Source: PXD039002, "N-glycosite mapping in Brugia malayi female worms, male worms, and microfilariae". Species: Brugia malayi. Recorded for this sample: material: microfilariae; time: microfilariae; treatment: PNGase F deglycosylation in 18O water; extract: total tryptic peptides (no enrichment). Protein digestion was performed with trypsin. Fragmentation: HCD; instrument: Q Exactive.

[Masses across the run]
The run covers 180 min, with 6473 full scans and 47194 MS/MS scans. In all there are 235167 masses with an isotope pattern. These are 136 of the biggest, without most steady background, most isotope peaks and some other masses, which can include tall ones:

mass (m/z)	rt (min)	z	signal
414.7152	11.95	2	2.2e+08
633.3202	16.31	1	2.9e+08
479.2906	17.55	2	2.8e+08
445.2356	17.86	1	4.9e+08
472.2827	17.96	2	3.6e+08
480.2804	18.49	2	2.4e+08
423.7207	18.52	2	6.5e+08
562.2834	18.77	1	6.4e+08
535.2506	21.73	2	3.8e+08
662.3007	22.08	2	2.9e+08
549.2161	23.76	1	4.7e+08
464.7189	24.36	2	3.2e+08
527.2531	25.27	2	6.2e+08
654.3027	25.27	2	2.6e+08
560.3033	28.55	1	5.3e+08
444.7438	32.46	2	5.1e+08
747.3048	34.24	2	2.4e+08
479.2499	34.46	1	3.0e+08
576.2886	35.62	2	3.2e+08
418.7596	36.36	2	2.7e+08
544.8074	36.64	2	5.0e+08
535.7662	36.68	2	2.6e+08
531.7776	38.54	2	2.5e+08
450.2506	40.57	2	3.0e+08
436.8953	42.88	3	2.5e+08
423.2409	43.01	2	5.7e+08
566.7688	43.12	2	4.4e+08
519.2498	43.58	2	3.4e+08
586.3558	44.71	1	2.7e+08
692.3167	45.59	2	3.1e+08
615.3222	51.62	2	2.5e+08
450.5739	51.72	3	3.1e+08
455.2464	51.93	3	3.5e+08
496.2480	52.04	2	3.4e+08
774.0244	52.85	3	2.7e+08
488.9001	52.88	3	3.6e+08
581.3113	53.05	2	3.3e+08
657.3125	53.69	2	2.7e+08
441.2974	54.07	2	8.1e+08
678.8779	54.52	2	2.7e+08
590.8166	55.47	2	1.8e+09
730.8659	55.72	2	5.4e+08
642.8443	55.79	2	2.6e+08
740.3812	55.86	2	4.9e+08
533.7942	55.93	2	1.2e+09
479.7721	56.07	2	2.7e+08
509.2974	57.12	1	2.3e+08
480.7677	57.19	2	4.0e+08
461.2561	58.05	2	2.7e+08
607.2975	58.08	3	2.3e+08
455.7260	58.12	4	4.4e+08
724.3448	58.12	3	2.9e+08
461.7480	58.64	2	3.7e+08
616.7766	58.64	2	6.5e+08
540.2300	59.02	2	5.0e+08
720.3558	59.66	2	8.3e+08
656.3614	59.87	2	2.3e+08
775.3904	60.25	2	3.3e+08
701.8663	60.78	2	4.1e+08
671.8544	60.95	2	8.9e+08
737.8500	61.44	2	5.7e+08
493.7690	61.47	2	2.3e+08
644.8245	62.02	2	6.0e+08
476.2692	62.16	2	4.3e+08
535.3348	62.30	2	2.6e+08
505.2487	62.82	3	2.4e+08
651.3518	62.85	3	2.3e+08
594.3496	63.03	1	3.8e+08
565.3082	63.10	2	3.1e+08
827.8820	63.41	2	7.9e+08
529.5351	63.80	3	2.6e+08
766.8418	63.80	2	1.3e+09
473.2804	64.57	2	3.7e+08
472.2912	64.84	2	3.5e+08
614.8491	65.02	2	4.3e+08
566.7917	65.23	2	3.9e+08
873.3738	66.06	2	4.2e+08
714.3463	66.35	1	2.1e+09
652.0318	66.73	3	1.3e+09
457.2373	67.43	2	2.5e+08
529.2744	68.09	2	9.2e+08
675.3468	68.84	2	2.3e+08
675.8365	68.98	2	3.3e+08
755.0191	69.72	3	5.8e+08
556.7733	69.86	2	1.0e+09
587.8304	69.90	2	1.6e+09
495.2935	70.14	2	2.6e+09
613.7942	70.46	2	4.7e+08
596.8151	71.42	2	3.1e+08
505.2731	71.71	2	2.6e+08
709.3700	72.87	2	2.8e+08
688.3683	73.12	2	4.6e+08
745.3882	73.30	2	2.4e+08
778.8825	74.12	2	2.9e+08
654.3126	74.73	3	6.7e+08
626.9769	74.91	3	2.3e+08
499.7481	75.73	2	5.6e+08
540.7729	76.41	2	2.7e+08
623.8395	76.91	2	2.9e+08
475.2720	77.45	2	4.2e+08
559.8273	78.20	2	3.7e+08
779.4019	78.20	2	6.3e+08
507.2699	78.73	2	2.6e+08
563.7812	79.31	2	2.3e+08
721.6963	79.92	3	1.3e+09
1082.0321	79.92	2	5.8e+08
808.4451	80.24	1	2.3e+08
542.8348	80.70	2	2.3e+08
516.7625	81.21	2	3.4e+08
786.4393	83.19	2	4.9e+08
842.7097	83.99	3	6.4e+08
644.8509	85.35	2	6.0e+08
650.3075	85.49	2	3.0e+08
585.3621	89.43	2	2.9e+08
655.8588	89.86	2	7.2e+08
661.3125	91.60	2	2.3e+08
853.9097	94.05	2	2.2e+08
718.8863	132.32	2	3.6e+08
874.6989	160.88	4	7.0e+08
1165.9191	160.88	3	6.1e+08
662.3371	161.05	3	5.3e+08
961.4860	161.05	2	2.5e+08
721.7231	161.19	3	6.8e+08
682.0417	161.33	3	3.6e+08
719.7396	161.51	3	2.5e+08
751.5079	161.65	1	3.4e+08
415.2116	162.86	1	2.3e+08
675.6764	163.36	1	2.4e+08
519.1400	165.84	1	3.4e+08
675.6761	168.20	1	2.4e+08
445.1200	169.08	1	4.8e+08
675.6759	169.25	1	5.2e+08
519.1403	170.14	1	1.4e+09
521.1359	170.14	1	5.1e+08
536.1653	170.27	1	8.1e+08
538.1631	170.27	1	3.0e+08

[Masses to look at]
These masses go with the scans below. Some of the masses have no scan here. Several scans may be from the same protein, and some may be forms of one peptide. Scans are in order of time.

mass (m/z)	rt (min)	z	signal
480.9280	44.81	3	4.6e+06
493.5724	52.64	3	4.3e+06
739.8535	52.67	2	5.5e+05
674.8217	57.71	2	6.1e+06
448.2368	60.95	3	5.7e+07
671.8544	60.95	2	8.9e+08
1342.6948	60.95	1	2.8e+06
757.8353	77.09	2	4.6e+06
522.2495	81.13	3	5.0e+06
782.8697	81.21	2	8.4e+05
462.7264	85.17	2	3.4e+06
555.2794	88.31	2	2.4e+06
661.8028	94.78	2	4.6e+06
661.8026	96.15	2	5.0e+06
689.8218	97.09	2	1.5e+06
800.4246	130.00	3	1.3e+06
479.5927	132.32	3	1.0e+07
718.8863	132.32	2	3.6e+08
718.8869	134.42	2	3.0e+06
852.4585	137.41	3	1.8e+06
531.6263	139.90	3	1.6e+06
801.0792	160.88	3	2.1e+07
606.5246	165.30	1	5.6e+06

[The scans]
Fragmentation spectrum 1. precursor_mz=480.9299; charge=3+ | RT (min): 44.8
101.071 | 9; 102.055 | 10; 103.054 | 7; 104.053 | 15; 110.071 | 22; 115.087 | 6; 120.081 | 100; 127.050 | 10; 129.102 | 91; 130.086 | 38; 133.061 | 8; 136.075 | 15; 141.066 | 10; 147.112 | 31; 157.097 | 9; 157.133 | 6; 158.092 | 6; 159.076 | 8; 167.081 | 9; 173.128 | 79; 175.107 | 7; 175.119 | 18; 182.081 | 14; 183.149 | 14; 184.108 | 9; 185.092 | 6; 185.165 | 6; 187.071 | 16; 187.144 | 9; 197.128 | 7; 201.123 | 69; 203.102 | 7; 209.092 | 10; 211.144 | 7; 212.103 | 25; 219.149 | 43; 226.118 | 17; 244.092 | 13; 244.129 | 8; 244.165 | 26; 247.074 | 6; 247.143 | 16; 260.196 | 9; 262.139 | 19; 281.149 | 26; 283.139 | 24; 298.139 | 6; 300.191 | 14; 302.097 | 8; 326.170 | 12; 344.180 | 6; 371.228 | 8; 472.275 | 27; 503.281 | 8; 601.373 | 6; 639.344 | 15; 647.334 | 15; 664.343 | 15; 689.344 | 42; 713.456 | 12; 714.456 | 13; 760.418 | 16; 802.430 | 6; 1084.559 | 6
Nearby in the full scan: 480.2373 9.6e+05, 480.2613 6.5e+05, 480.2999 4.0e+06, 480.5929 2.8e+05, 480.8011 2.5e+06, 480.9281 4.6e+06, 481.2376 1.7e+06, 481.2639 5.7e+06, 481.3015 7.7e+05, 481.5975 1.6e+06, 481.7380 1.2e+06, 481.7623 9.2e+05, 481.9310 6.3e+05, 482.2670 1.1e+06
Proposed sequence: IDKPNALGEDQLK
Chance of being right: 0.99
Protein: small monomeric GTPase (Bma-sar-1, A0A1U7F0C2)
Fragment annotation: 101.07 -> immonium Q | 102.06 -> immonium E | 129.10 -> y(1)-H2O | 130.09 -> y(1)-NH3 | 147.11 -> y(1) | 201.12 -> a(2) | 260.20 -> y(2) | 283.14 -> internal PNA | 302.10 -> internal GED | 371.23 -> y(3)-NH3 | 503.28 -> y(4) | 639.34 -> b(6) | 664.34 -> y(12) 2+ | 689.34 -> y(6) | 802.43 -> y(7) | 1084.56 -> y(10)

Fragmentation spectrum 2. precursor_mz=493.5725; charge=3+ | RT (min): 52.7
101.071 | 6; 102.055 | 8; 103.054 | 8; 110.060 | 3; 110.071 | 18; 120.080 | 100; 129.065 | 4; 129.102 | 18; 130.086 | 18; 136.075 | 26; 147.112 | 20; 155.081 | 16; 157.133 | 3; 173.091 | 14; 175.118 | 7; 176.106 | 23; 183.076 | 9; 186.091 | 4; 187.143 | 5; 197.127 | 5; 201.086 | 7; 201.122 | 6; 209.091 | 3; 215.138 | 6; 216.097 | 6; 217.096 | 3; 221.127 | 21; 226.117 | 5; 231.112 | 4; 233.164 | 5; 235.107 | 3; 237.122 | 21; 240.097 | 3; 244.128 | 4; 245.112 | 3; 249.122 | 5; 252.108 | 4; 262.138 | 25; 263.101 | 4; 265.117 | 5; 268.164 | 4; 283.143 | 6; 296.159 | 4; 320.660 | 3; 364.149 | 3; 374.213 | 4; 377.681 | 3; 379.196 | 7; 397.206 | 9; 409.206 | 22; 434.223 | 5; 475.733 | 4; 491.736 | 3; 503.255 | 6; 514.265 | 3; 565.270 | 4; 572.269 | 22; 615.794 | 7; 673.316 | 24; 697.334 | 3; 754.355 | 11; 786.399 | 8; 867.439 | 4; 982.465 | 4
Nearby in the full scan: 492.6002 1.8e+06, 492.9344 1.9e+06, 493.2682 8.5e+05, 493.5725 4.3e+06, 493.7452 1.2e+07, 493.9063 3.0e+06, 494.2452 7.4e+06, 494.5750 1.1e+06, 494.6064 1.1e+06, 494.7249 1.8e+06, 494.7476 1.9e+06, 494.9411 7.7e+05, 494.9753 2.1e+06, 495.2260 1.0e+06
Proposed sequence: FTTFDLGGHEQAR
Chance of being right: 0.99
Protein: small monomeric GTPase (Bma-sar-1, A0A1U7F0C2)
Fragment annotation: 101.07 -> immonium Q | 102.06 -> immonium E | 110.07 -> immonium H | 120.08 -> immonium F | 175.12 -> y(1) | 221.13 -> a(2) | 231.11 -> b(2)-H2O | 249.12 -> b(2) | 252.11 -> internal GGH | 320.66 -> y(5) 2+ | 364.15 -> internal TFD | 374.21 -> y(3) | 377.68 -> y(7) 2+ | 434.22 -> y(8) 2+ | 491.74 -> y(9) 2+ | 503.26 -> y(4) | 565.27 -> y(10) 2+ | 615.79 -> y(11) 2+ | 697.33 -> y(6) | 754.36 -> y(7) | 867.44 -> y(8) | 982.47 -> y(9)
Probable co-eluting peptide: EALTYFDK, charge 2, m/z 493.75; its peaks: 147.11 -> y(1) | 201.09 -> b(2) | 262.14 -> y(2) | 409.21 -> y(3) | 572.27 -> y(4) | 673.32 -> y(5) | 786.40 -> y(6)

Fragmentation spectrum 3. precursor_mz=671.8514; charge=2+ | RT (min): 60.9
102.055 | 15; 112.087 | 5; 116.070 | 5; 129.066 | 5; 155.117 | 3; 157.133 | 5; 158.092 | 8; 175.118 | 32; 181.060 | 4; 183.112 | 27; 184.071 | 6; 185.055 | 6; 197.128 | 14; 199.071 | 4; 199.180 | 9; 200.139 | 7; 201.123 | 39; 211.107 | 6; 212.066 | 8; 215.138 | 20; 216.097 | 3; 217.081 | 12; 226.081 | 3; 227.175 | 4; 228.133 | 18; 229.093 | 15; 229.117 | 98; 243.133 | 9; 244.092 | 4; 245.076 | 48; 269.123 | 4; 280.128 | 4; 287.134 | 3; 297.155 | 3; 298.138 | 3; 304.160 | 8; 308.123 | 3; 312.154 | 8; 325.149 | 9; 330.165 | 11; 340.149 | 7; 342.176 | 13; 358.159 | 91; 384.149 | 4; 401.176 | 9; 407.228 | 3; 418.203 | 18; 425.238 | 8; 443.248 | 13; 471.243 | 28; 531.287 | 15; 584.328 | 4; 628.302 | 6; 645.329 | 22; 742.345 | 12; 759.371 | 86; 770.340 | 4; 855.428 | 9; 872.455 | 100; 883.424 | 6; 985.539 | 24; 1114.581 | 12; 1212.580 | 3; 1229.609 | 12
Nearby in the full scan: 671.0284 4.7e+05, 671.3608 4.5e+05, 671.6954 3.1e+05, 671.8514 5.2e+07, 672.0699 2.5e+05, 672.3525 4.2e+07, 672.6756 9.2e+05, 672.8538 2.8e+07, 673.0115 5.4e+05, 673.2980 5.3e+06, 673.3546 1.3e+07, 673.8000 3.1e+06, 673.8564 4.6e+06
Proposed sequence: IDEIINNLNER
Chance of being right: 0.99
Protein: Bm10631 (17DIII, Q71TT6)
Fragment annotation: 102.06 -> immonium E | 112.09 -> immonium R-NH3 | 158.09 -> y(1)-NH3 | 175.12 -> y(1) | 199.18 -> internal II-CO | 200.14 -> internal IN-CO | 201.12 -> a(2) | 211.11 -> b(2)-H2O | 215.14 -> internal EI-CO | 216.10 -> internal NE-CO | 217.08 -> internal DE-CO | 226.08 -> internal NE-H2O | 227.18 -> internal II | 228.13 -> internal IN | 229.09 -> internal NN | 229.12 -> b(2) | 243.13 -> internal EI | 244.09 -> internal NE | 245.08 -> internal DE | 287.13 -> y(2)-NH3 | 304.16 -> y(2) | 330.17 -> a(3) | 340.15 -> b(3)-H2O | 342.18 -> internal INN | 358.16 -> b(3) | 401.18 -> y(3)-NH3 | 418.20 -> y(3) | 443.25 -> a(4) | 471.24 -> b(4) | 531.29 -> y(4) | 584.33 -> b(5) | 628.30 -> y(5)-NH3 | 645.33 -> y(5) | 742.35 -> y(6)-NH3 | 759.37 -> y(6) | 855.43 -> y(7)-NH3 | 872.46 -> y(7) | 985.54 -> y(8) | 1114.58 -> y(9) | 1212.58 -> y(10)-NH3 | 1229.61 -> y(10)

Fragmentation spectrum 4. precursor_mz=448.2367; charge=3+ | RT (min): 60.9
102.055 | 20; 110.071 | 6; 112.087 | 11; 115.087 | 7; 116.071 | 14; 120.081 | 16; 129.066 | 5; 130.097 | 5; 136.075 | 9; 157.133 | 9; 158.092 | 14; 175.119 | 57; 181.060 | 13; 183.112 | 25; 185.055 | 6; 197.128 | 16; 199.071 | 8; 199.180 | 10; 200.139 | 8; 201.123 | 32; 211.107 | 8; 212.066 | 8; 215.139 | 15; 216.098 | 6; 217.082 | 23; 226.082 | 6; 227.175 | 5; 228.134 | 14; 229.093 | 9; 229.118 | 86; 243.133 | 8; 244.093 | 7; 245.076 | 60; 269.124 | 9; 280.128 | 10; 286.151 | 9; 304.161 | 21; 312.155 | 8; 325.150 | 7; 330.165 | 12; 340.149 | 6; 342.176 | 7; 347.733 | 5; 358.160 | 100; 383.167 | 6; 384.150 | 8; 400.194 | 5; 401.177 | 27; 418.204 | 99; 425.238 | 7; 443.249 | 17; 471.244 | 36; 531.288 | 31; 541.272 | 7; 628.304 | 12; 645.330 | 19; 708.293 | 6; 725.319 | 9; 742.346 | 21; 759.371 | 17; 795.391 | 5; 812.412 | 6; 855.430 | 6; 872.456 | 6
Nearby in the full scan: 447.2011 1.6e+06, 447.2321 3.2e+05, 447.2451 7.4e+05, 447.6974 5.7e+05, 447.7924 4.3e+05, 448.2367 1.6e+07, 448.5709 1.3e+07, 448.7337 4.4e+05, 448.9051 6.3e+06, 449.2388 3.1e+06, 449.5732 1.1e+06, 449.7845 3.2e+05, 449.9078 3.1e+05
The same neutral mass as scan 3, in a different charge state and at about the same time. Shared peaks include scan 3's b(4), y(1), y(2), y(3), y(4), y(5), y(6) and y(7).
Proposed sequence: IDEIINNLNER
Chance of being right: 0.99
Protein: Bm10631 (17DIII, Q71TT6)
Fragment annotation: 102.06 -> immonium E | 112.09 -> immonium R-NH3 | 158.09 -> y(1)-NH3 | 175.12 -> y(1) | 199.18 -> internal II-CO | 200.14 -> internal IN-CO | 201.12 -> a(2) | 211.11 -> b(2)-H2O | 215.14 -> internal EI-CO | 216.10 -> internal NE-CO | 217.08 -> internal DE-CO | 226.08 -> internal NE-H2O | 227.18 -> internal II | 228.13 -> internal IN | 229.09 -> internal NN | 229.12 -> b(2) | 243.13 -> internal EI | 244.09 -> internal NE | 245.08 -> internal DE | 286.15 -> y(2)-H2O | 304.16 -> y(2) | 330.17 -> a(3) | 340.15 -> b(3)-H2O | 342.18 -> internal INN | 358.16 -> b(3) | 400.19 -> y(3)-H2O | 401.18 -> y(3)-NH3 | 418.20 -> y(3) | 443.25 -> a(4) | 471.24 -> b(4) | 531.29 -> y(4) | 628.30 -> y(5)-NH3 | 645.33 -> y(5) | 742.35 -> y(6)-NH3 | 759.37 -> y(6) | 795.39 -> b(7)-NH3 | 812.41 -> b(7) | 855.43 -> y(7)-NH3 | 872.46 -> y(7)

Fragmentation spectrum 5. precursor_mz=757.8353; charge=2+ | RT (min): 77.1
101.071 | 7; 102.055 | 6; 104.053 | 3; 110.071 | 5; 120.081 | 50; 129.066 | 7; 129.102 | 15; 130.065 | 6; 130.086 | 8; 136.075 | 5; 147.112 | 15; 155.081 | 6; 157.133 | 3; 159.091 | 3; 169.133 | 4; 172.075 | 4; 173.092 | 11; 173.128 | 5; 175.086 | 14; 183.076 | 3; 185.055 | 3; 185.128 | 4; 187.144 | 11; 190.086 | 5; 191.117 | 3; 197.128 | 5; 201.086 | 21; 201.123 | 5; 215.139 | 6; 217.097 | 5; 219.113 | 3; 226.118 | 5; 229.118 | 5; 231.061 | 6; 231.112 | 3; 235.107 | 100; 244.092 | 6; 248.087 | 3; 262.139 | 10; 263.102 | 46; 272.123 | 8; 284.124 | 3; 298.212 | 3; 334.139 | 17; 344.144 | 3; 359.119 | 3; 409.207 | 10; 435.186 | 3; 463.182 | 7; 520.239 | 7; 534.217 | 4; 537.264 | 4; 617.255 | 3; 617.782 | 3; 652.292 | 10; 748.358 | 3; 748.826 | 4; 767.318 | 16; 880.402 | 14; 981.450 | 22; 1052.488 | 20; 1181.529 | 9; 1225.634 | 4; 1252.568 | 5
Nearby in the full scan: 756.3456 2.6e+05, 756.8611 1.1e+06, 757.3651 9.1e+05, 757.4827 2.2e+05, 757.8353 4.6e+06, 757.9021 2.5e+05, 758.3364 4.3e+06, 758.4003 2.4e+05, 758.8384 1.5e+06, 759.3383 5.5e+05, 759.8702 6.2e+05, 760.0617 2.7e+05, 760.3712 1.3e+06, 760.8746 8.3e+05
Proposed sequence: DFAEATLDDQFDK
Chance of being right: 0.99
Protein: Bm4070 (Bm4070, A0A0H5S3D3)
Fragment annotation: 101.07 -> immonium Q | 102.06 -> immonium E | 120.08 -> immonium F | 129.10 -> y(1)-H2O | 130.09 -> y(1)-NH3 | 147.11 -> y(1) | 155.08 -> internal AT-H2O | 173.09 -> internal AT | 183.08 -> internal AE-H2O | 187.14 -> internal TL-CO | 191.12 -> internal FA-CO | 197.13 -> internal TL-H2O | 201.09 -> internal AE | 201.12 -> internal LD-CO | 215.14 -> internal TL | 219.11 -> internal FA | 229.12 -> internal LD | 231.06 -> internal DD | 235.11 -> a(2) | 244.09 -> internal DQ | 262.14 -> y(2) | 263.10 -> b(2) | 272.12 -> internal AEA | 334.14 -> b(3) | 344.14 -> internal LDD | 359.12 -> internal DDQ | 409.21 -> y(3) | 435.19 -> a(4) | 463.18 -> b(4) | 520.24 -> y(4)-NH3 | 534.22 -> b(5) | 537.26 -> y(4) | 617.26 -> b(6)-H2O | 617.78 -> y(11)-H2O 2+ | 652.29 -> y(5) | 748.83 -> prec-H2O 2+ | 767.32 -> y(6) | 880.40 -> y(7) | 981.45 -> y(8) | 1052.49 -> y(9) | 1181.53 -> y(10) | 1252.57 -> y(11)

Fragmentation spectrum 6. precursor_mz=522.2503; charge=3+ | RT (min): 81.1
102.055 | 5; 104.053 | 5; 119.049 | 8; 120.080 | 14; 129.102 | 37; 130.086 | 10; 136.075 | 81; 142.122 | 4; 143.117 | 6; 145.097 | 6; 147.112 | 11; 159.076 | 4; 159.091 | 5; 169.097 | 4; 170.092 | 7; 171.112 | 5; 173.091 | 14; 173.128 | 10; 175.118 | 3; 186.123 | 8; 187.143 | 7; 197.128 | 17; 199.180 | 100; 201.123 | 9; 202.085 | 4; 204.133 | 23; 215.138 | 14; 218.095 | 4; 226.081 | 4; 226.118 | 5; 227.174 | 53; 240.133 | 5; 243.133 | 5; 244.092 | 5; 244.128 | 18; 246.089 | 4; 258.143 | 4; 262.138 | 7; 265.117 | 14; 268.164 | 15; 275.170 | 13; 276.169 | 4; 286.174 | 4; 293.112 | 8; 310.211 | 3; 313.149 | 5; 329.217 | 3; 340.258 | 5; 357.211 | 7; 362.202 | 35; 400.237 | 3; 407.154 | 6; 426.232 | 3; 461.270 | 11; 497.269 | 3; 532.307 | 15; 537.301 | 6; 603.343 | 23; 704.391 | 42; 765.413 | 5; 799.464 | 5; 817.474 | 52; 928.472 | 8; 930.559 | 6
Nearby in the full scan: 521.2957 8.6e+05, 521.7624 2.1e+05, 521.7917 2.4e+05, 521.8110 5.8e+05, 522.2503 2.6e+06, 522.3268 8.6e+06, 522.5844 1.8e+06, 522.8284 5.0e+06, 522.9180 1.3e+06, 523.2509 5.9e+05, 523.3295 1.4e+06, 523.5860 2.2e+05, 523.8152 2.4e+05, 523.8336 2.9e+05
Proposed sequence: YENMVYDIFKDK
Chance of being right: 0.99
Protein: Bm10631 (17DIII, Q71TT6)
Fragment annotation: 102.06 -> immonium E | 104.05 -> immonium M | 120.08 -> immonium F | 129.10 -> y(1)-H2O | 130.09 -> y(1)-NH3 | 136.08 -> immonium Y | 147.11 -> y(1) | 244.13 -> y(2)-H2O | 262.14 -> y(2) | 265.12 -> a(2) | 293.11 -> b(2) | 407.15 -> b(3) | 537.30 -> y(4) | 765.41 -> y(6) | 928.47 -> y(7)
Probable co-eluting peptide: LLLTAAVSAGK, charge 2, m/z 522.33; its peaks: 204.13 -> y(2) | 227.17 -> b(2) | 275.17 -> y(3) | 340.26 -> b(3) | 362.20 -> y(4) | 461.27 -> y(5) | 532.31 -> y(6) | 603.34 -> y(7) | 704.39 -> y(8) | 817.47 -> y(9) | 930.56 -> y(10)

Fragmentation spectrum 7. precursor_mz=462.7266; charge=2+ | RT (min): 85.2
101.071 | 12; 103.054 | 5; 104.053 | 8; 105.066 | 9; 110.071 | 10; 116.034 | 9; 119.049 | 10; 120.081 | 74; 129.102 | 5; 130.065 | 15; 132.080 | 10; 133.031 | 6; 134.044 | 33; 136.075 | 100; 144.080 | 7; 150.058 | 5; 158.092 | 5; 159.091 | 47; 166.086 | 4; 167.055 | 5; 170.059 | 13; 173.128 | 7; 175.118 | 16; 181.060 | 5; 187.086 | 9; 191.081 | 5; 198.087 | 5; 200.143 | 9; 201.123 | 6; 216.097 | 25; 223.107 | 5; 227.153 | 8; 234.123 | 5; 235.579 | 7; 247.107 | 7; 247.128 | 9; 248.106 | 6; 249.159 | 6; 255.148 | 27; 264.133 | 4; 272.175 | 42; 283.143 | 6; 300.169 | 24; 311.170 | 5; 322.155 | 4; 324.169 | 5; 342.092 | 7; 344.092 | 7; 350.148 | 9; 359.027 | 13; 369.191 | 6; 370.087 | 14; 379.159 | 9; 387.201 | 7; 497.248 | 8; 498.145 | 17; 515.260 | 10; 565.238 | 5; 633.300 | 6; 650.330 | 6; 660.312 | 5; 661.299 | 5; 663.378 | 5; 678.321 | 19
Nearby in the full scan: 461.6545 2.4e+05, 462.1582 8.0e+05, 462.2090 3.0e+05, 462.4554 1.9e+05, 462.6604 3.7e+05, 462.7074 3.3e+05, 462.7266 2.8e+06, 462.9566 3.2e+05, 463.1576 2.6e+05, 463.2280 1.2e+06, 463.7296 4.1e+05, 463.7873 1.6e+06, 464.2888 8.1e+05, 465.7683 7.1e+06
Proposed sequence: WLSQYLD
Chance of being right: 0.65
Other possibilities: WLSQYID, probability 0.30
I/L variants: identical fragment masses.
Protein: small monomeric GTPase (Bma-sar-1, A0A1U7F0C2)
Fragment annotation (top candidate): 101.07 -> immonium Q | 116.03 -> y(1)-H2O | 134.04 -> y(1) | 136.08 -> immonium Y | 159.09 -> immonium W | 173.13 -> internal LS-CO | 198.09 -> internal SQ-H2O | 201.12 -> internal LS | 216.10 -> internal SQ | 247.13 -> y(2) | 272.18 -> a(2) | 300.17 -> b(2) | 369.19 -> b(3)-H2O | 379.16 -> internal SQY | 387.20 -> b(3) | 497.25 -> b(4)-H2O | 515.26 -> b(4) | 650.33 -> a(5) | 660.31 -> b(5)-H2O | 661.30 -> b(5)-NH3 | 678.32 -> b(5)

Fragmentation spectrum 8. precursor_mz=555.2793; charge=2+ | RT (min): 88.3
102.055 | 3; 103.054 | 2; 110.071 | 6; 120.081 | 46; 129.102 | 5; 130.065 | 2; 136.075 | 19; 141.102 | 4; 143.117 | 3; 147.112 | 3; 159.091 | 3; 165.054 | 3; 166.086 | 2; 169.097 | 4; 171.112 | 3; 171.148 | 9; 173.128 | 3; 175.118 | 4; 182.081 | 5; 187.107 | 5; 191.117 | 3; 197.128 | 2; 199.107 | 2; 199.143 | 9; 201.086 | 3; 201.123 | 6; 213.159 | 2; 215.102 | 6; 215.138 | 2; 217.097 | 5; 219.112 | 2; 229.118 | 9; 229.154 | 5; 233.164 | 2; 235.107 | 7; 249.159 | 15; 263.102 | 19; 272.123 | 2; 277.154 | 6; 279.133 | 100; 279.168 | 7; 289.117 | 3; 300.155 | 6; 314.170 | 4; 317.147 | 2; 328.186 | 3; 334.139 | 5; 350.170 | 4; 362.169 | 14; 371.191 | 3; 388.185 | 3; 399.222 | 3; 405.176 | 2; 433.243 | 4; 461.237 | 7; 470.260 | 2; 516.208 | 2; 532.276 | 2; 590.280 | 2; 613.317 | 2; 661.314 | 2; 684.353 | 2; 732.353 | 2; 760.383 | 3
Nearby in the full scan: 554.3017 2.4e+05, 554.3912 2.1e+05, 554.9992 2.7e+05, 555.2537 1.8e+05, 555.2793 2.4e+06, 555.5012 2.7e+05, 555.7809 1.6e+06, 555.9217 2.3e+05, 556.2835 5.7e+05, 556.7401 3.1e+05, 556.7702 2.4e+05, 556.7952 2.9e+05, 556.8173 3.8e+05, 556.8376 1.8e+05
Proposed sequence: no reliable match

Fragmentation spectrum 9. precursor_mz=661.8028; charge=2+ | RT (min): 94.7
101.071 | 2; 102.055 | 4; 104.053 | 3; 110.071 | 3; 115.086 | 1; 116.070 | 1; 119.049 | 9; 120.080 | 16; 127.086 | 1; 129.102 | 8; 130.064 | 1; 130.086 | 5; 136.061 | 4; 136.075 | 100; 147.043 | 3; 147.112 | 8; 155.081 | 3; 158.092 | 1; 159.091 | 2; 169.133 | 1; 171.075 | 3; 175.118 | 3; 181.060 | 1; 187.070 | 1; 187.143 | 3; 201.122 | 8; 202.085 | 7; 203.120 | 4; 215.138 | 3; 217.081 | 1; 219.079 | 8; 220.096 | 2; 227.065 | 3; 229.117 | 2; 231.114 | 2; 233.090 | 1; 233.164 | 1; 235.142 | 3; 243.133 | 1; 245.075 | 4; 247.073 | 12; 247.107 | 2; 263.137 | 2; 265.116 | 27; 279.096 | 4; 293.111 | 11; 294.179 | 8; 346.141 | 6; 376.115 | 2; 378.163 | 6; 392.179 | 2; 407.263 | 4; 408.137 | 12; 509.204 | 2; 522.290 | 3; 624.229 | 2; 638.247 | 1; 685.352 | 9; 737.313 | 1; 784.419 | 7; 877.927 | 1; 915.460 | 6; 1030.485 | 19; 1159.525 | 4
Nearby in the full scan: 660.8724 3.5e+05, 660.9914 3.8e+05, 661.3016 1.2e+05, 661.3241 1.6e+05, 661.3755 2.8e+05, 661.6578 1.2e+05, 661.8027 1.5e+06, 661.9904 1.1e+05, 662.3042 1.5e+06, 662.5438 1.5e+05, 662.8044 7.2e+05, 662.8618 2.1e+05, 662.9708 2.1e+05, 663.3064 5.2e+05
Proposed sequence: YEN(+0.98)MVYDIFK
Chance of being right: 0.99
Protein: Bm10631 (17DIII, Q71TT6)
Fragment annotation: 102.06 -> immonium E | 104.05 -> immonium M | 120.08 -> immonium F | 129.10 -> y(1)-H2O | 130.09 -> y(1)-NH3 | 136.08 -> immonium Y | 147.11 -> y(1) | 201.12 -> internal DI-CO | 203.12 -> internal MV-CO | 217.08 -> internal EN(+0.98)-CO | 219.08 -> internal N(+0.98)M-CO | 227.07 -> internal EN(+0.98)-H2O | 229.12 -> internal DI | 231.11 -> internal MV | 235.14 -> internal VY-CO | 245.08 -> internal EN(+0.98) | 247.07 -> internal N(+0.98)M | 263.14 -> internal VY | 265.12 -> a(2) | 279.10 -> internal YD | 293.11 -> b(2) | 294.18 -> y(2) | 346.14 -> internal N(+0.98)MV | 376.12 -> internal EN(+0.98)M | 378.16 -> internal VYD | 392.18 -> internal YDI | 407.26 -> y(3) | 408.14 -> b(3) | 509.20 -> internal N(+0.98)MVY | 522.29 -> y(4) | 638.25 -> b(5) | 685.35 -> y(5) | 784.42 -> y(6) | 915.46 -> y(7) | 1030.49 -> y(8) | 1159.53 -> y(9)

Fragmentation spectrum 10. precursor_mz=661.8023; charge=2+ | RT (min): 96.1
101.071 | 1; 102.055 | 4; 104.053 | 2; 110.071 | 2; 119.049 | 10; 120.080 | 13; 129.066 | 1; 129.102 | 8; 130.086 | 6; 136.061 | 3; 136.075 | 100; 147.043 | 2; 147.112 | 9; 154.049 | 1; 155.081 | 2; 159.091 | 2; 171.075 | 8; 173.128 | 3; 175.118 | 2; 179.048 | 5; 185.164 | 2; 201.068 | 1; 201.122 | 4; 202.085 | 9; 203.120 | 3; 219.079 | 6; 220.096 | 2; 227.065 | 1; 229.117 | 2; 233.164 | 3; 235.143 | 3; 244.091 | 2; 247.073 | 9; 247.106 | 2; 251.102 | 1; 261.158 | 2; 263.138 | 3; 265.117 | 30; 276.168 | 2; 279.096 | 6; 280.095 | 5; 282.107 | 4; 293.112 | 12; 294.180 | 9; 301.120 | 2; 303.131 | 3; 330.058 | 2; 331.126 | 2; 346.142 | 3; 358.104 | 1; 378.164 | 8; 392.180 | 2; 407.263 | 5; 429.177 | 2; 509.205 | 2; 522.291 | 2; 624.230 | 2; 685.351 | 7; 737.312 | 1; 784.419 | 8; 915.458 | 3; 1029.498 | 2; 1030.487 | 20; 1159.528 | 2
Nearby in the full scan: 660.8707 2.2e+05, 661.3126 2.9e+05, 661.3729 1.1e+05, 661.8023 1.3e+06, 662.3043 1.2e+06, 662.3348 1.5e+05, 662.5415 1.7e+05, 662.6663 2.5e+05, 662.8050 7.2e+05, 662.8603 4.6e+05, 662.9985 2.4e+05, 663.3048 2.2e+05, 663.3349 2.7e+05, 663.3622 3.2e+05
The same precursor as scan 9. Shared peaks include scan 9's y(2), y(3), y(4), y(5), y(6), y(7), y(8) and y(9).
Proposed sequence: YEN(+0.98)MVYDIFK
Chance of being right: 0.99
Protein: Bm10631 (17DIII, Q71TT6)
Fragment annotation: 102.06 -> immonium E | 104.05 -> immonium M | 120.08 -> immonium F | 129.10 -> y(1)-H2O | 130.09 -> y(1)-NH3 | 136.08 -> immonium Y | 147.11 -> y(1) | 201.12 -> internal DI-CO | 219.08 -> internal N(+0.98)M-CO | 229.12 -> internal DI | 233.16 -> internal IF-CO | 235.14 -> internal VY-CO | 247.07 -> internal N(+0.98)M | 251.10 -> internal YD-CO | 261.16 -> internal IF | 263.14 -> internal VY | 265.12 -> a(2) | 276.17 -> y(2)-H2O | 279.10 -> internal YD | 293.11 -> b(2) | 294.18 -> y(2) | 346.14 -> internal N(+0.98)MV | 378.16 -> internal VYD | 392.18 -> internal YDI | 407.26 -> y(3) | 509.21 -> internal N(+0.98)MVY | 522.29 -> y(4) | 685.35 -> y(5) | 784.42 -> y(6) | 915.46 -> y(7) | 1030.49 -> y(8) | 1159.53 -> y(9)

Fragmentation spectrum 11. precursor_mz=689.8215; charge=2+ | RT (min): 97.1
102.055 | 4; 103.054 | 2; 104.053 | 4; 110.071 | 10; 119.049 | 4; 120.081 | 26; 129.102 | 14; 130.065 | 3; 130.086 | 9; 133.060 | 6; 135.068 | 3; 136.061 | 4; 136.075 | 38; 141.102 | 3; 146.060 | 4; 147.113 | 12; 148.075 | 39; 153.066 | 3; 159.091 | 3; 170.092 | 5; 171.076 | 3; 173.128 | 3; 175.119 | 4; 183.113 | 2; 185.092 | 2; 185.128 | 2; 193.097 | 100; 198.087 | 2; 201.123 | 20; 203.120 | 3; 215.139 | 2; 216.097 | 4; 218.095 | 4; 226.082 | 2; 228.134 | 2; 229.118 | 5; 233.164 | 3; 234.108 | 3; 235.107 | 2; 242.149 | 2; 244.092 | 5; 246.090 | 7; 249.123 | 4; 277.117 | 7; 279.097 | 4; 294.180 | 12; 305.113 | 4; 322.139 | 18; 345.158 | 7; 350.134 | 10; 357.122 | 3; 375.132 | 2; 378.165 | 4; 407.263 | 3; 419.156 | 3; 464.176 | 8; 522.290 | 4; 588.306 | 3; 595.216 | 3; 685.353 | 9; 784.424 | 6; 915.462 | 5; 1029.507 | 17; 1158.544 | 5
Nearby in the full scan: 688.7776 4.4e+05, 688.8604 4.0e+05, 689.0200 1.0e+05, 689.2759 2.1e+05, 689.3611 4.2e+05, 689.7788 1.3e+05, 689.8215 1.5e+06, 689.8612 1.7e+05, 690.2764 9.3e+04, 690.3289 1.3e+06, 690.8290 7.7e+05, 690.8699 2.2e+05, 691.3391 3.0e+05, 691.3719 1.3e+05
Compared with scan 9, this peptide measures about 56.04 Da heavier. Recurring here: scan 9's y(1), y(2), y(3), y(4), y(5), y(6) and y(7). Moved by the same mass: scan 9's b(3) to 464.18.
Proposed sequence: (+57.02)-YENMVYDIFK
Chance of being right: 0.85
Protein: Bm10631 (17DIII, Q71TT6)
Fragment annotation: 102.06 -> immonium E | 104.05 -> immonium M | 120.08 -> immonium F | 129.10 -> y(1)-H2O | 130.09 -> y(1)-NH3 | 136.08 -> immonium Y | 147.11 -> y(1) | 193.10 -> a(1) | 201.12 -> internal DI-CO | 216.10 -> internal EN-CO | 218.10 -> internal NM-CO | 226.08 -> internal EN-H2O | 229.12 -> internal DI | 244.09 -> internal EN | 246.09 -> internal NM | 279.10 -> internal YD | 294.18 -> y(2) | 322.14 -> a(2) | 345.16 -> internal NMV | 350.13 -> b(2) | 357.12 -> internal ENM-H2O | 375.13 -> internal ENM | 378.17 -> internal VYD | 407.26 -> y(3) | 464.18 -> b(3) | 522.29 -> y(4) | 595.22 -> b(4) | 685.35 -> y(5) | 784.42 -> y(6) | 915.46 -> y(7) | 1029.51 -> y(8) | 1158.54 -> y(9)

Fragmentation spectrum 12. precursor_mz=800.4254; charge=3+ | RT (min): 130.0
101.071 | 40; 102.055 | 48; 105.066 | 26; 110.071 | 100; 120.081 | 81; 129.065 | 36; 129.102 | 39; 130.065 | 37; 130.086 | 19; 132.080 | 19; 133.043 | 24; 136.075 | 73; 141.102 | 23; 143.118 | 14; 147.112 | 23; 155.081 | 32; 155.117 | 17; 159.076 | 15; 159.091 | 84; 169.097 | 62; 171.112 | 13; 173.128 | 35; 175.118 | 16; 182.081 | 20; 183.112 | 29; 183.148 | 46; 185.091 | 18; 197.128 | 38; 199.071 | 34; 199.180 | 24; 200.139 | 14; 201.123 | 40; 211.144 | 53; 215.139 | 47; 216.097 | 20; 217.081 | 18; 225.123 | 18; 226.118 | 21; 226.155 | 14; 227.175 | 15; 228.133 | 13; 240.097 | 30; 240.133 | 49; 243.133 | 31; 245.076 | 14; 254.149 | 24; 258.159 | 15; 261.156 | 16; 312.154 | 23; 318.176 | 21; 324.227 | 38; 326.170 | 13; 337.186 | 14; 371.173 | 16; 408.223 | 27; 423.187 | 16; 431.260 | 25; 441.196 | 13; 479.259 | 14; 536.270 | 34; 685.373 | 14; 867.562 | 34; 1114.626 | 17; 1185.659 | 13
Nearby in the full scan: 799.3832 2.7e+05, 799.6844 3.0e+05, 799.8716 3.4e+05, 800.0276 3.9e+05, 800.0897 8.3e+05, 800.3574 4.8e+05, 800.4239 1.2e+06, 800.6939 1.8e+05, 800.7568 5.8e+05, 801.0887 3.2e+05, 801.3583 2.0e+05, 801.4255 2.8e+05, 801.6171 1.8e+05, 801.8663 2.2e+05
Proposed sequence: ELESLLGDEQVASC(+57.02)PLLILGNK selected as M+1
Chance of being right: 0.90
Protein: small monomeric GTPase (Bma-sar-1, A0A1U7F0C2)
Fragment annotation: 101.07 -> immonium Q | 102.06 -> a(1) | 129.10 -> y(1)-H2O | 130.09 -> y(1)-NH3 | 133.04 -> immonium C(cam) | 147.11 -> y(1) | 215.14 -> a(2) | 225.12 -> b(2)-H2O | 243.13 -> b(2) | 261.16 -> y(2) | 318.18 -> y(3) | 431.26 -> y(4) | 441.20 -> b(4)-H2O | 685.37 -> b(6) | 867.56 -> y(8) | 1114.63 -> y(10) | 1185.66 -> y(11)

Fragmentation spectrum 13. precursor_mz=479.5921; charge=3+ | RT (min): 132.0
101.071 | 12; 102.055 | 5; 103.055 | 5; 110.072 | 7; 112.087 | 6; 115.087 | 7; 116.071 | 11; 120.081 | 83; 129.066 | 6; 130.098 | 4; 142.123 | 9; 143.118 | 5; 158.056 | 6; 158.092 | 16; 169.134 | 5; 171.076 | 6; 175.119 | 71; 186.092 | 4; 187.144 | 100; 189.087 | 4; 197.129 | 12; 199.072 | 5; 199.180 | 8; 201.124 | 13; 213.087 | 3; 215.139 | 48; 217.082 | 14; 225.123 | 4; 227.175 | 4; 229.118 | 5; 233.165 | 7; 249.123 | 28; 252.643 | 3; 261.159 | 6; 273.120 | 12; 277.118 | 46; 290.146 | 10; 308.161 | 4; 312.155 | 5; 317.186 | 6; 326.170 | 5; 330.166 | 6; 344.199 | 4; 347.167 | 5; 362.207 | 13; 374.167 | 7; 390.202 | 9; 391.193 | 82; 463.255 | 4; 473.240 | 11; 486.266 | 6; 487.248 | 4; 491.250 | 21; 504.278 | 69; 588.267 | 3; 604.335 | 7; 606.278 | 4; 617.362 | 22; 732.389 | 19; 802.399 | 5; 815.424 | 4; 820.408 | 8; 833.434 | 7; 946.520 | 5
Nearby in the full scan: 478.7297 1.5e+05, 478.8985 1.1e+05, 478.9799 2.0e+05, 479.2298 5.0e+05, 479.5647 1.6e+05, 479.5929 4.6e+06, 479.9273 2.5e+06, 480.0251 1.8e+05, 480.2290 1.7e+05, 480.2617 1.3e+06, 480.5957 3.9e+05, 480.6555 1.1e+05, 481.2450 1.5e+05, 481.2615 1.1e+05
Proposed sequence: TLFEITDLLTDR
Chance of being right: 0.99
Protein: Bm10631 (17DIII, Q71TT6)
Fragment annotation: 102.06 -> immonium E | 112.09 -> immonium R-NH3 | 120.08 -> immonium F | 158.09 -> y(1)-NH3 | 175.12 -> y(1) | 187.14 -> a(2) | 189.09 -> internal TD-CO | 197.13 -> b(2)-H2O | 199.07 -> internal TD-H2O | 199.18 -> internal LL-CO | 201.12 -> internal DL-CO | 215.14 -> b(2) | 217.08 -> internal TD | 227.18 -> internal LL | 229.12 -> internal DL | 233.17 -> internal LF-CO | 249.12 -> internal FE-CO | 252.64 -> y(4) 2+ | 261.16 -> internal LF | 273.12 -> y(2)-NH3 | 277.12 -> internal FE | 290.15 -> y(2) | 312.16 -> internal ITD-H2O | 330.17 -> internal ITD | 344.20 -> b(3)-H2O | 362.21 -> b(3) | 374.17 -> y(3)-NH3 | 390.20 -> internal LFE | 391.19 -> y(3) | 463.26 -> a(4) | 473.24 -> b(4)-H2O | 486.27 -> y(4)-H2O | 487.25 -> y(4)-NH3 | 491.25 -> b(4) | 504.28 -> y(4) | 604.34 -> b(5) | 617.36 -> y(5) | 732.39 -> y(6) | 802.40 -> b(7)-H2O | 815.42 -> y(7)-H2O | 820.41 -> b(7) | 833.43 -> y(7) | 946.52 -> y(8)

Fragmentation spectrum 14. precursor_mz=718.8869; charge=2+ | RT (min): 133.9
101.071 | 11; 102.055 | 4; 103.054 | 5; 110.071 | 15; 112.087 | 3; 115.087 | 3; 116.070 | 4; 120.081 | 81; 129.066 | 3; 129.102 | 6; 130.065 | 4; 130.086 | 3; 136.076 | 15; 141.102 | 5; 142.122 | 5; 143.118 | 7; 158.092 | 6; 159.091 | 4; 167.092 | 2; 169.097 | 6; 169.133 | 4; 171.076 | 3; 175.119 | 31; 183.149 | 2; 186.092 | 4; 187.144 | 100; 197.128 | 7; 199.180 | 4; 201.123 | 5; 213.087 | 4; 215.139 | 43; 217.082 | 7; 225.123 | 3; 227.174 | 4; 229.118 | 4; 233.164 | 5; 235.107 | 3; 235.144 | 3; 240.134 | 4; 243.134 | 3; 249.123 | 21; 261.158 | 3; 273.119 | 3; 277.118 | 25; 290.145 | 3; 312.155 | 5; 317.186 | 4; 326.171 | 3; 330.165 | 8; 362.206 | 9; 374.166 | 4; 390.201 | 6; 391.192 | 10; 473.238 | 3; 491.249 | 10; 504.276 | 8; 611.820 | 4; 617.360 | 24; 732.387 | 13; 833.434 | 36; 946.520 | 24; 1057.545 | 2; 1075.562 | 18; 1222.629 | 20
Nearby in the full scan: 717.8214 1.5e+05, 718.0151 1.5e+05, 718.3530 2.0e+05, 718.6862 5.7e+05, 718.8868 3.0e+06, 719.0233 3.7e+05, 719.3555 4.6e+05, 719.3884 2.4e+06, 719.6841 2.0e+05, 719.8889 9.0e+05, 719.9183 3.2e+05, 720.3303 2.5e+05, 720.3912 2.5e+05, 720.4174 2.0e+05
Same neutral mass as scan 13, at another charge, but 2 min later. Recurring here: scan 13's y(1), y(2), y(3), y(4), y(5), y(6), y(7) and y(8).
Proposed sequence: TLFEITDLLTDR
Chance of being right: 0.99
Protein: Bm10631 (17DIII, Q71TT6)
Fragment annotation: 102.06 -> immonium E | 112.09 -> immonium R-NH3 | 120.08 -> immonium F | 158.09 -> y(1)-NH3 | 175.12 -> y(1) | 187.14 -> a(2) | 197.13 -> b(2)-H2O | 199.18 -> internal LL-CO | 201.12 -> internal DL-CO | 215.14 -> b(2) | 217.08 -> internal TD | 225.12 -> internal EI-H2O | 227.17 -> internal LL | 229.12 -> internal DL | 233.16 -> internal LF-CO | 243.13 -> internal EI | 249.12 -> internal FE-CO | 261.16 -> internal LF | 273.12 -> y(2)-NH3 | 277.12 -> internal FE | 290.15 -> y(2) | 312.16 -> internal ITD-H2O | 330.17 -> internal ITD | 362.21 -> b(3) | 374.17 -> y(3)-NH3 | 390.20 -> internal LFE | 391.19 -> y(3) | 473.24 -> b(4)-H2O | 491.25 -> b(4) | 504.28 -> y(4) | 611.82 -> y(10) 2+ | 617.36 -> y(5) | 732.39 -> y(6) | 833.43 -> y(7) | 946.52 -> y(8) | 1057.55 -> y(9)-H2O | 1075.56 -> y(9) | 1222.63 -> y(10)

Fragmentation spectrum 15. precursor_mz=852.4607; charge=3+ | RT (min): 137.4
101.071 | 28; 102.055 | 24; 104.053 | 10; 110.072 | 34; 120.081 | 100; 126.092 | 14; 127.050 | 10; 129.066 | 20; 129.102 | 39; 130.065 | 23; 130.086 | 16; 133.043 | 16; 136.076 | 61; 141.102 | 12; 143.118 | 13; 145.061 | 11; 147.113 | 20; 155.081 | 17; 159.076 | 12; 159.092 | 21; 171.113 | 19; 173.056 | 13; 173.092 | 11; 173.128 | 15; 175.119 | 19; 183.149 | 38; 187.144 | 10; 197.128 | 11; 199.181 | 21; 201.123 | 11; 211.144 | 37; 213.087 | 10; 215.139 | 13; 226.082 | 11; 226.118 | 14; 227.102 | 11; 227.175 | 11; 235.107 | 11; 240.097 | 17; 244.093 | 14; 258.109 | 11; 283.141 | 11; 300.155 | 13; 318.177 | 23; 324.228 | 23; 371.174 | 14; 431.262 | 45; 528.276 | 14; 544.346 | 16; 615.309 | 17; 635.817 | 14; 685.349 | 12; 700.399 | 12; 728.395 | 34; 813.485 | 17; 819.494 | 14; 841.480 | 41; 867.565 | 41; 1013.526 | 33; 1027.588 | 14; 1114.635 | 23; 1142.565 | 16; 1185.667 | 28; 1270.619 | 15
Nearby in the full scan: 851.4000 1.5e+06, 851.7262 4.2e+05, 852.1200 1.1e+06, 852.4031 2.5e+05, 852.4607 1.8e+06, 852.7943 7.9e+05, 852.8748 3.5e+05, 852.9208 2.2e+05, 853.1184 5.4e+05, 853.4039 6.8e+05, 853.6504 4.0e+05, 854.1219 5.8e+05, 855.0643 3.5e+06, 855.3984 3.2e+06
Proposed sequence: RELESLLGDEQVASC(+57.02)PLLILGNK selected as M+1
Chance of being right: 0.99
Protein: small monomeric GTPase (Bma-sar-1, A0A1U7F0C2)
Fragment annotation: 101.07 -> immonium Q | 102.06 -> immonium E | 129.10 -> y(1)-H2O | 130.09 -> y(1)-NH3 | 133.04 -> immonium C(cam) | 147.11 -> y(1) | 318.18 -> y(3) | 324.23 -> internal PLL | 371.17 -> internal C(+57.02)PL | 431.26 -> y(4) | 528.28 -> b(4) | 544.35 -> y(5) | 615.31 -> b(5) | 635.82 -> b(11) 2+ | 685.35 -> b(12) 2+ | 700.40 -> a(6) | 728.40 -> b(6) | 813.49 -> a(7) | 841.48 -> b(7) | 867.57 -> y(8) | 1013.53 -> b(9) | 1027.59 -> y(9) | 1114.64 -> y(10) | 1142.57 -> b(10) | 1185.67 -> y(11) | 1270.62 -> b(11)

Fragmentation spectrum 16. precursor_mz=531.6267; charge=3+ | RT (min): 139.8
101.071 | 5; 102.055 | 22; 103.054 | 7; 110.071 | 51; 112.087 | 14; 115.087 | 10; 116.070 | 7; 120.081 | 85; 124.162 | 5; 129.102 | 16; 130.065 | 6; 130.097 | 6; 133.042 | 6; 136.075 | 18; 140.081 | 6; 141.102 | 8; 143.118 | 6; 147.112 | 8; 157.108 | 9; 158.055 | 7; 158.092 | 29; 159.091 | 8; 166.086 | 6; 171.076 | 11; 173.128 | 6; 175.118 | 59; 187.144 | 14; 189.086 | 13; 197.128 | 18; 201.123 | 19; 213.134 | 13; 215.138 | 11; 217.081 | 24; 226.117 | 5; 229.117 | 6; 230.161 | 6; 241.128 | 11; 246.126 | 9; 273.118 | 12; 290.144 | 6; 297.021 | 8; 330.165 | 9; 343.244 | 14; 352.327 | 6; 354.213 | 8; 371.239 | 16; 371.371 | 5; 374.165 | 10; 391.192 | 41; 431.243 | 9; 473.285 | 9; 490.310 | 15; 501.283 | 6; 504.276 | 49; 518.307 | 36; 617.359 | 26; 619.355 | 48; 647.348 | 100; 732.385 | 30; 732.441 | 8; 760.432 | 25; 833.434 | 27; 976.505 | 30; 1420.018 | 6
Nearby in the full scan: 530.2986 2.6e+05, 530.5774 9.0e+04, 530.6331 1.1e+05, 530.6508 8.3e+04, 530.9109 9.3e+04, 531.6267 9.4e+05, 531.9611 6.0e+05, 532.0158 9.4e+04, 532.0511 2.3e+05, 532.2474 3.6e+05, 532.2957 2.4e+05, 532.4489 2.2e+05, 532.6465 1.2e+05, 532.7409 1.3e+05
Compared with scan 14, this peptide measures about 156.10 Da heavier. Shared peaks include scan 14's y(1), y(2), y(3), y(4), y(5), y(6) and y(7). Moved by the same mass: scan 14's b(2) to 371.24 (b(3) here), b(3) to 518.31 (b(4) here), b(4) to 647.35 (b(5) here).
Proposed sequence: RTLFEITDLLTDR
Chance of being right: 0.99
Protein: Bm10631 (17DIII, Q71TT6)
Fragment annotation: 102.06 -> immonium E | 112.09 -> immonium R-NH3 | 120.08 -> immonium F | 157.11 -> y(1)-H2O | 158.09 -> y(1)-NH3 | 175.12 -> y(1) | 187.14 -> internal TL-CO | 189.09 -> internal TD-CO | 197.13 -> internal TL-H2O | 201.12 -> internal DL-CO | 215.14 -> internal TL | 217.08 -> internal TD | 229.12 -> internal DL | 230.16 -> a(2) | 241.13 -> b(2)-NH3 | 273.12 -> y(2)-NH3 | 290.14 -> y(2) | 330.17 -> internal ITD | 343.24 -> a(3) | 354.21 -> b(3)-NH3 | 371.24 -> b(3) | 374.17 -> y(3)-NH3 | 391.19 -> y(3) | 431.24 -> b(7) 2+ | 490.31 -> a(4) | 501.28 -> b(4)-NH3 | 504.28 -> y(4) | 518.31 -> b(4) | 617.36 -> y(5) | 619.36 -> a(5) | 647.35 -> b(5) | 732.39 -> y(6) | 732.44 -> a(6) | 760.43 -> b(6) | 833.43 -> y(7) | 976.51 -> b(8)

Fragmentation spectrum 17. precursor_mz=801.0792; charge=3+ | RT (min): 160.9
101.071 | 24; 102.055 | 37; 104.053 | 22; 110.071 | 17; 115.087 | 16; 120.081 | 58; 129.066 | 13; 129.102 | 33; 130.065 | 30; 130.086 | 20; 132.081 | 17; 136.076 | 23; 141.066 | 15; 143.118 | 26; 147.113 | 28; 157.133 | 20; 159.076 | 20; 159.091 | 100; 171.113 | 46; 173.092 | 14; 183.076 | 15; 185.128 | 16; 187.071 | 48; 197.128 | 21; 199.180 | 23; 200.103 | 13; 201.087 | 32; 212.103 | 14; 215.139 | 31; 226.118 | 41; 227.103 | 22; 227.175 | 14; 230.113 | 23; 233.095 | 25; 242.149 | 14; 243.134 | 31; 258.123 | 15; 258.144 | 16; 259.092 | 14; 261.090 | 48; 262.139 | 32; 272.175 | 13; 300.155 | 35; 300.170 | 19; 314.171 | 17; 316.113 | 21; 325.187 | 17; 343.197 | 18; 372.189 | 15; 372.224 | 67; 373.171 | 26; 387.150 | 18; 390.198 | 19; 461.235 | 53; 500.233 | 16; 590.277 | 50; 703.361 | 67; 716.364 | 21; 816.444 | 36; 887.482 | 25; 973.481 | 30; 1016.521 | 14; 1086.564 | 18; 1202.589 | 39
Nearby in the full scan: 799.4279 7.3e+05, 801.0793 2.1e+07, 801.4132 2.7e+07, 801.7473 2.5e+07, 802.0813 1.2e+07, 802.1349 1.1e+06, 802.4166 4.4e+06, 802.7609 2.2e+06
Proposed sequence: MELTQLWAILGEEAIIEAQDK
Chance of being right: 0.99
Protein: Bm10631 (17DIII, Q71TT6)
Fragment annotation: 101.07 -> immonium Q | 102.06 -> immonium E | 104.05 -> immonium M | 129.10 -> y(1)-H2O | 130.09 -> y(1)-NH3 | 147.11 -> y(1) | 159.09 -> immonium W | 233.10 -> a(2) | 261.09 -> b(2) | 262.14 -> y(2) | 300.16 -> internal LGE | 314.17 -> internal EAI | 316.11 -> internal GEE | 325.19 -> internal LTQ-H2O | 343.20 -> internal LTQ | 372.19 -> y(3)-H2O | 373.17 -> y(3)-NH3 | 387.15 -> internal GEEA | 390.20 -> y(3) | 461.24 -> y(4) | 590.28 -> y(5) | 703.36 -> y(6) | 716.36 -> b(6) | 816.44 -> y(7) | 887.48 -> y(8) | 973.48 -> b(8) | 1016.52 -> y(9) | 1086.56 -> b(9) | 1202.59 -> y(11)

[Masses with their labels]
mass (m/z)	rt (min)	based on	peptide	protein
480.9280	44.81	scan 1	IDKPNALGEDQLK	Bma-sar-1
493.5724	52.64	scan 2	FTTFDLGGHEQAR	Bma-sar-1
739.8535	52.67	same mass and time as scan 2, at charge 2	FTTFDLGGHEQAR	Bma-sar-1
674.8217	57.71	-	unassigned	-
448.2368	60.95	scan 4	IDEIINNLNER	17DIII
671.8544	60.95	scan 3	IDEIINNLNER	17DIII
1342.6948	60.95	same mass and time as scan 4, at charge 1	IDEIINNLNER	17DIII
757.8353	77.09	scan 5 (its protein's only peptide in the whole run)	DFAEATLDDQFDK	Bm4070 (A0A0H5S3D3) (rests on one peptide)
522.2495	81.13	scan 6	YENMVYDIFKDK	17DIII
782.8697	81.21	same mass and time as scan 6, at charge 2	YENMVYDIFKDK	17DIII
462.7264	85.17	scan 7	WLSQYLD (I or L uncertain)	Bma-sar-1
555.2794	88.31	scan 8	unassigned	-
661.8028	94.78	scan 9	YEN(+0.98)MVYDIFK	17DIII
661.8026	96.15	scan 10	YEN(+0.98)MVYDIFK	17DIII
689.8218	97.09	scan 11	(+57.02)-YENMVYDIFK	17DIII
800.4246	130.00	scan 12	ELESLLGDEQVASC(+57.02)PLLILGNK selected as M+1	Bma-sar-1
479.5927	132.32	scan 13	TLFEITDLLTDR	17DIII
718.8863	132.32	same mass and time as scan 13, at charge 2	TLFEITDLLTDR	17DIII
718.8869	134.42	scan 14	TLFEITDLLTDR	17DIII
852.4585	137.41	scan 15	RELESLLGDEQVASC(+57.02)PLLILGNK selected as M+1	Bma-sar-1
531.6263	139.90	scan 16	RTLFEITDLLTDR	17DIII
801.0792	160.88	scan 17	MELTQLWAILGEEAIIEAQDK	17DIII
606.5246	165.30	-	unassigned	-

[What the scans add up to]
- Scans 1, 2, 7, 12 and 15: 5 peptides of small monomeric GTPase (Bma-sar-1, A0A1U7F0C2). These scans cover residues 67-79, 109-144 and 188-194 of its 194 residues.
- Scans 3, 4, 6, 9, 10, 11, 13, 14, 16 and 17: 6 peptides of Bm10631 (17DIII, Q71TT6). These scans cover residues 92-103, 115-127, 138-148 and 151-171 of its 206 residues.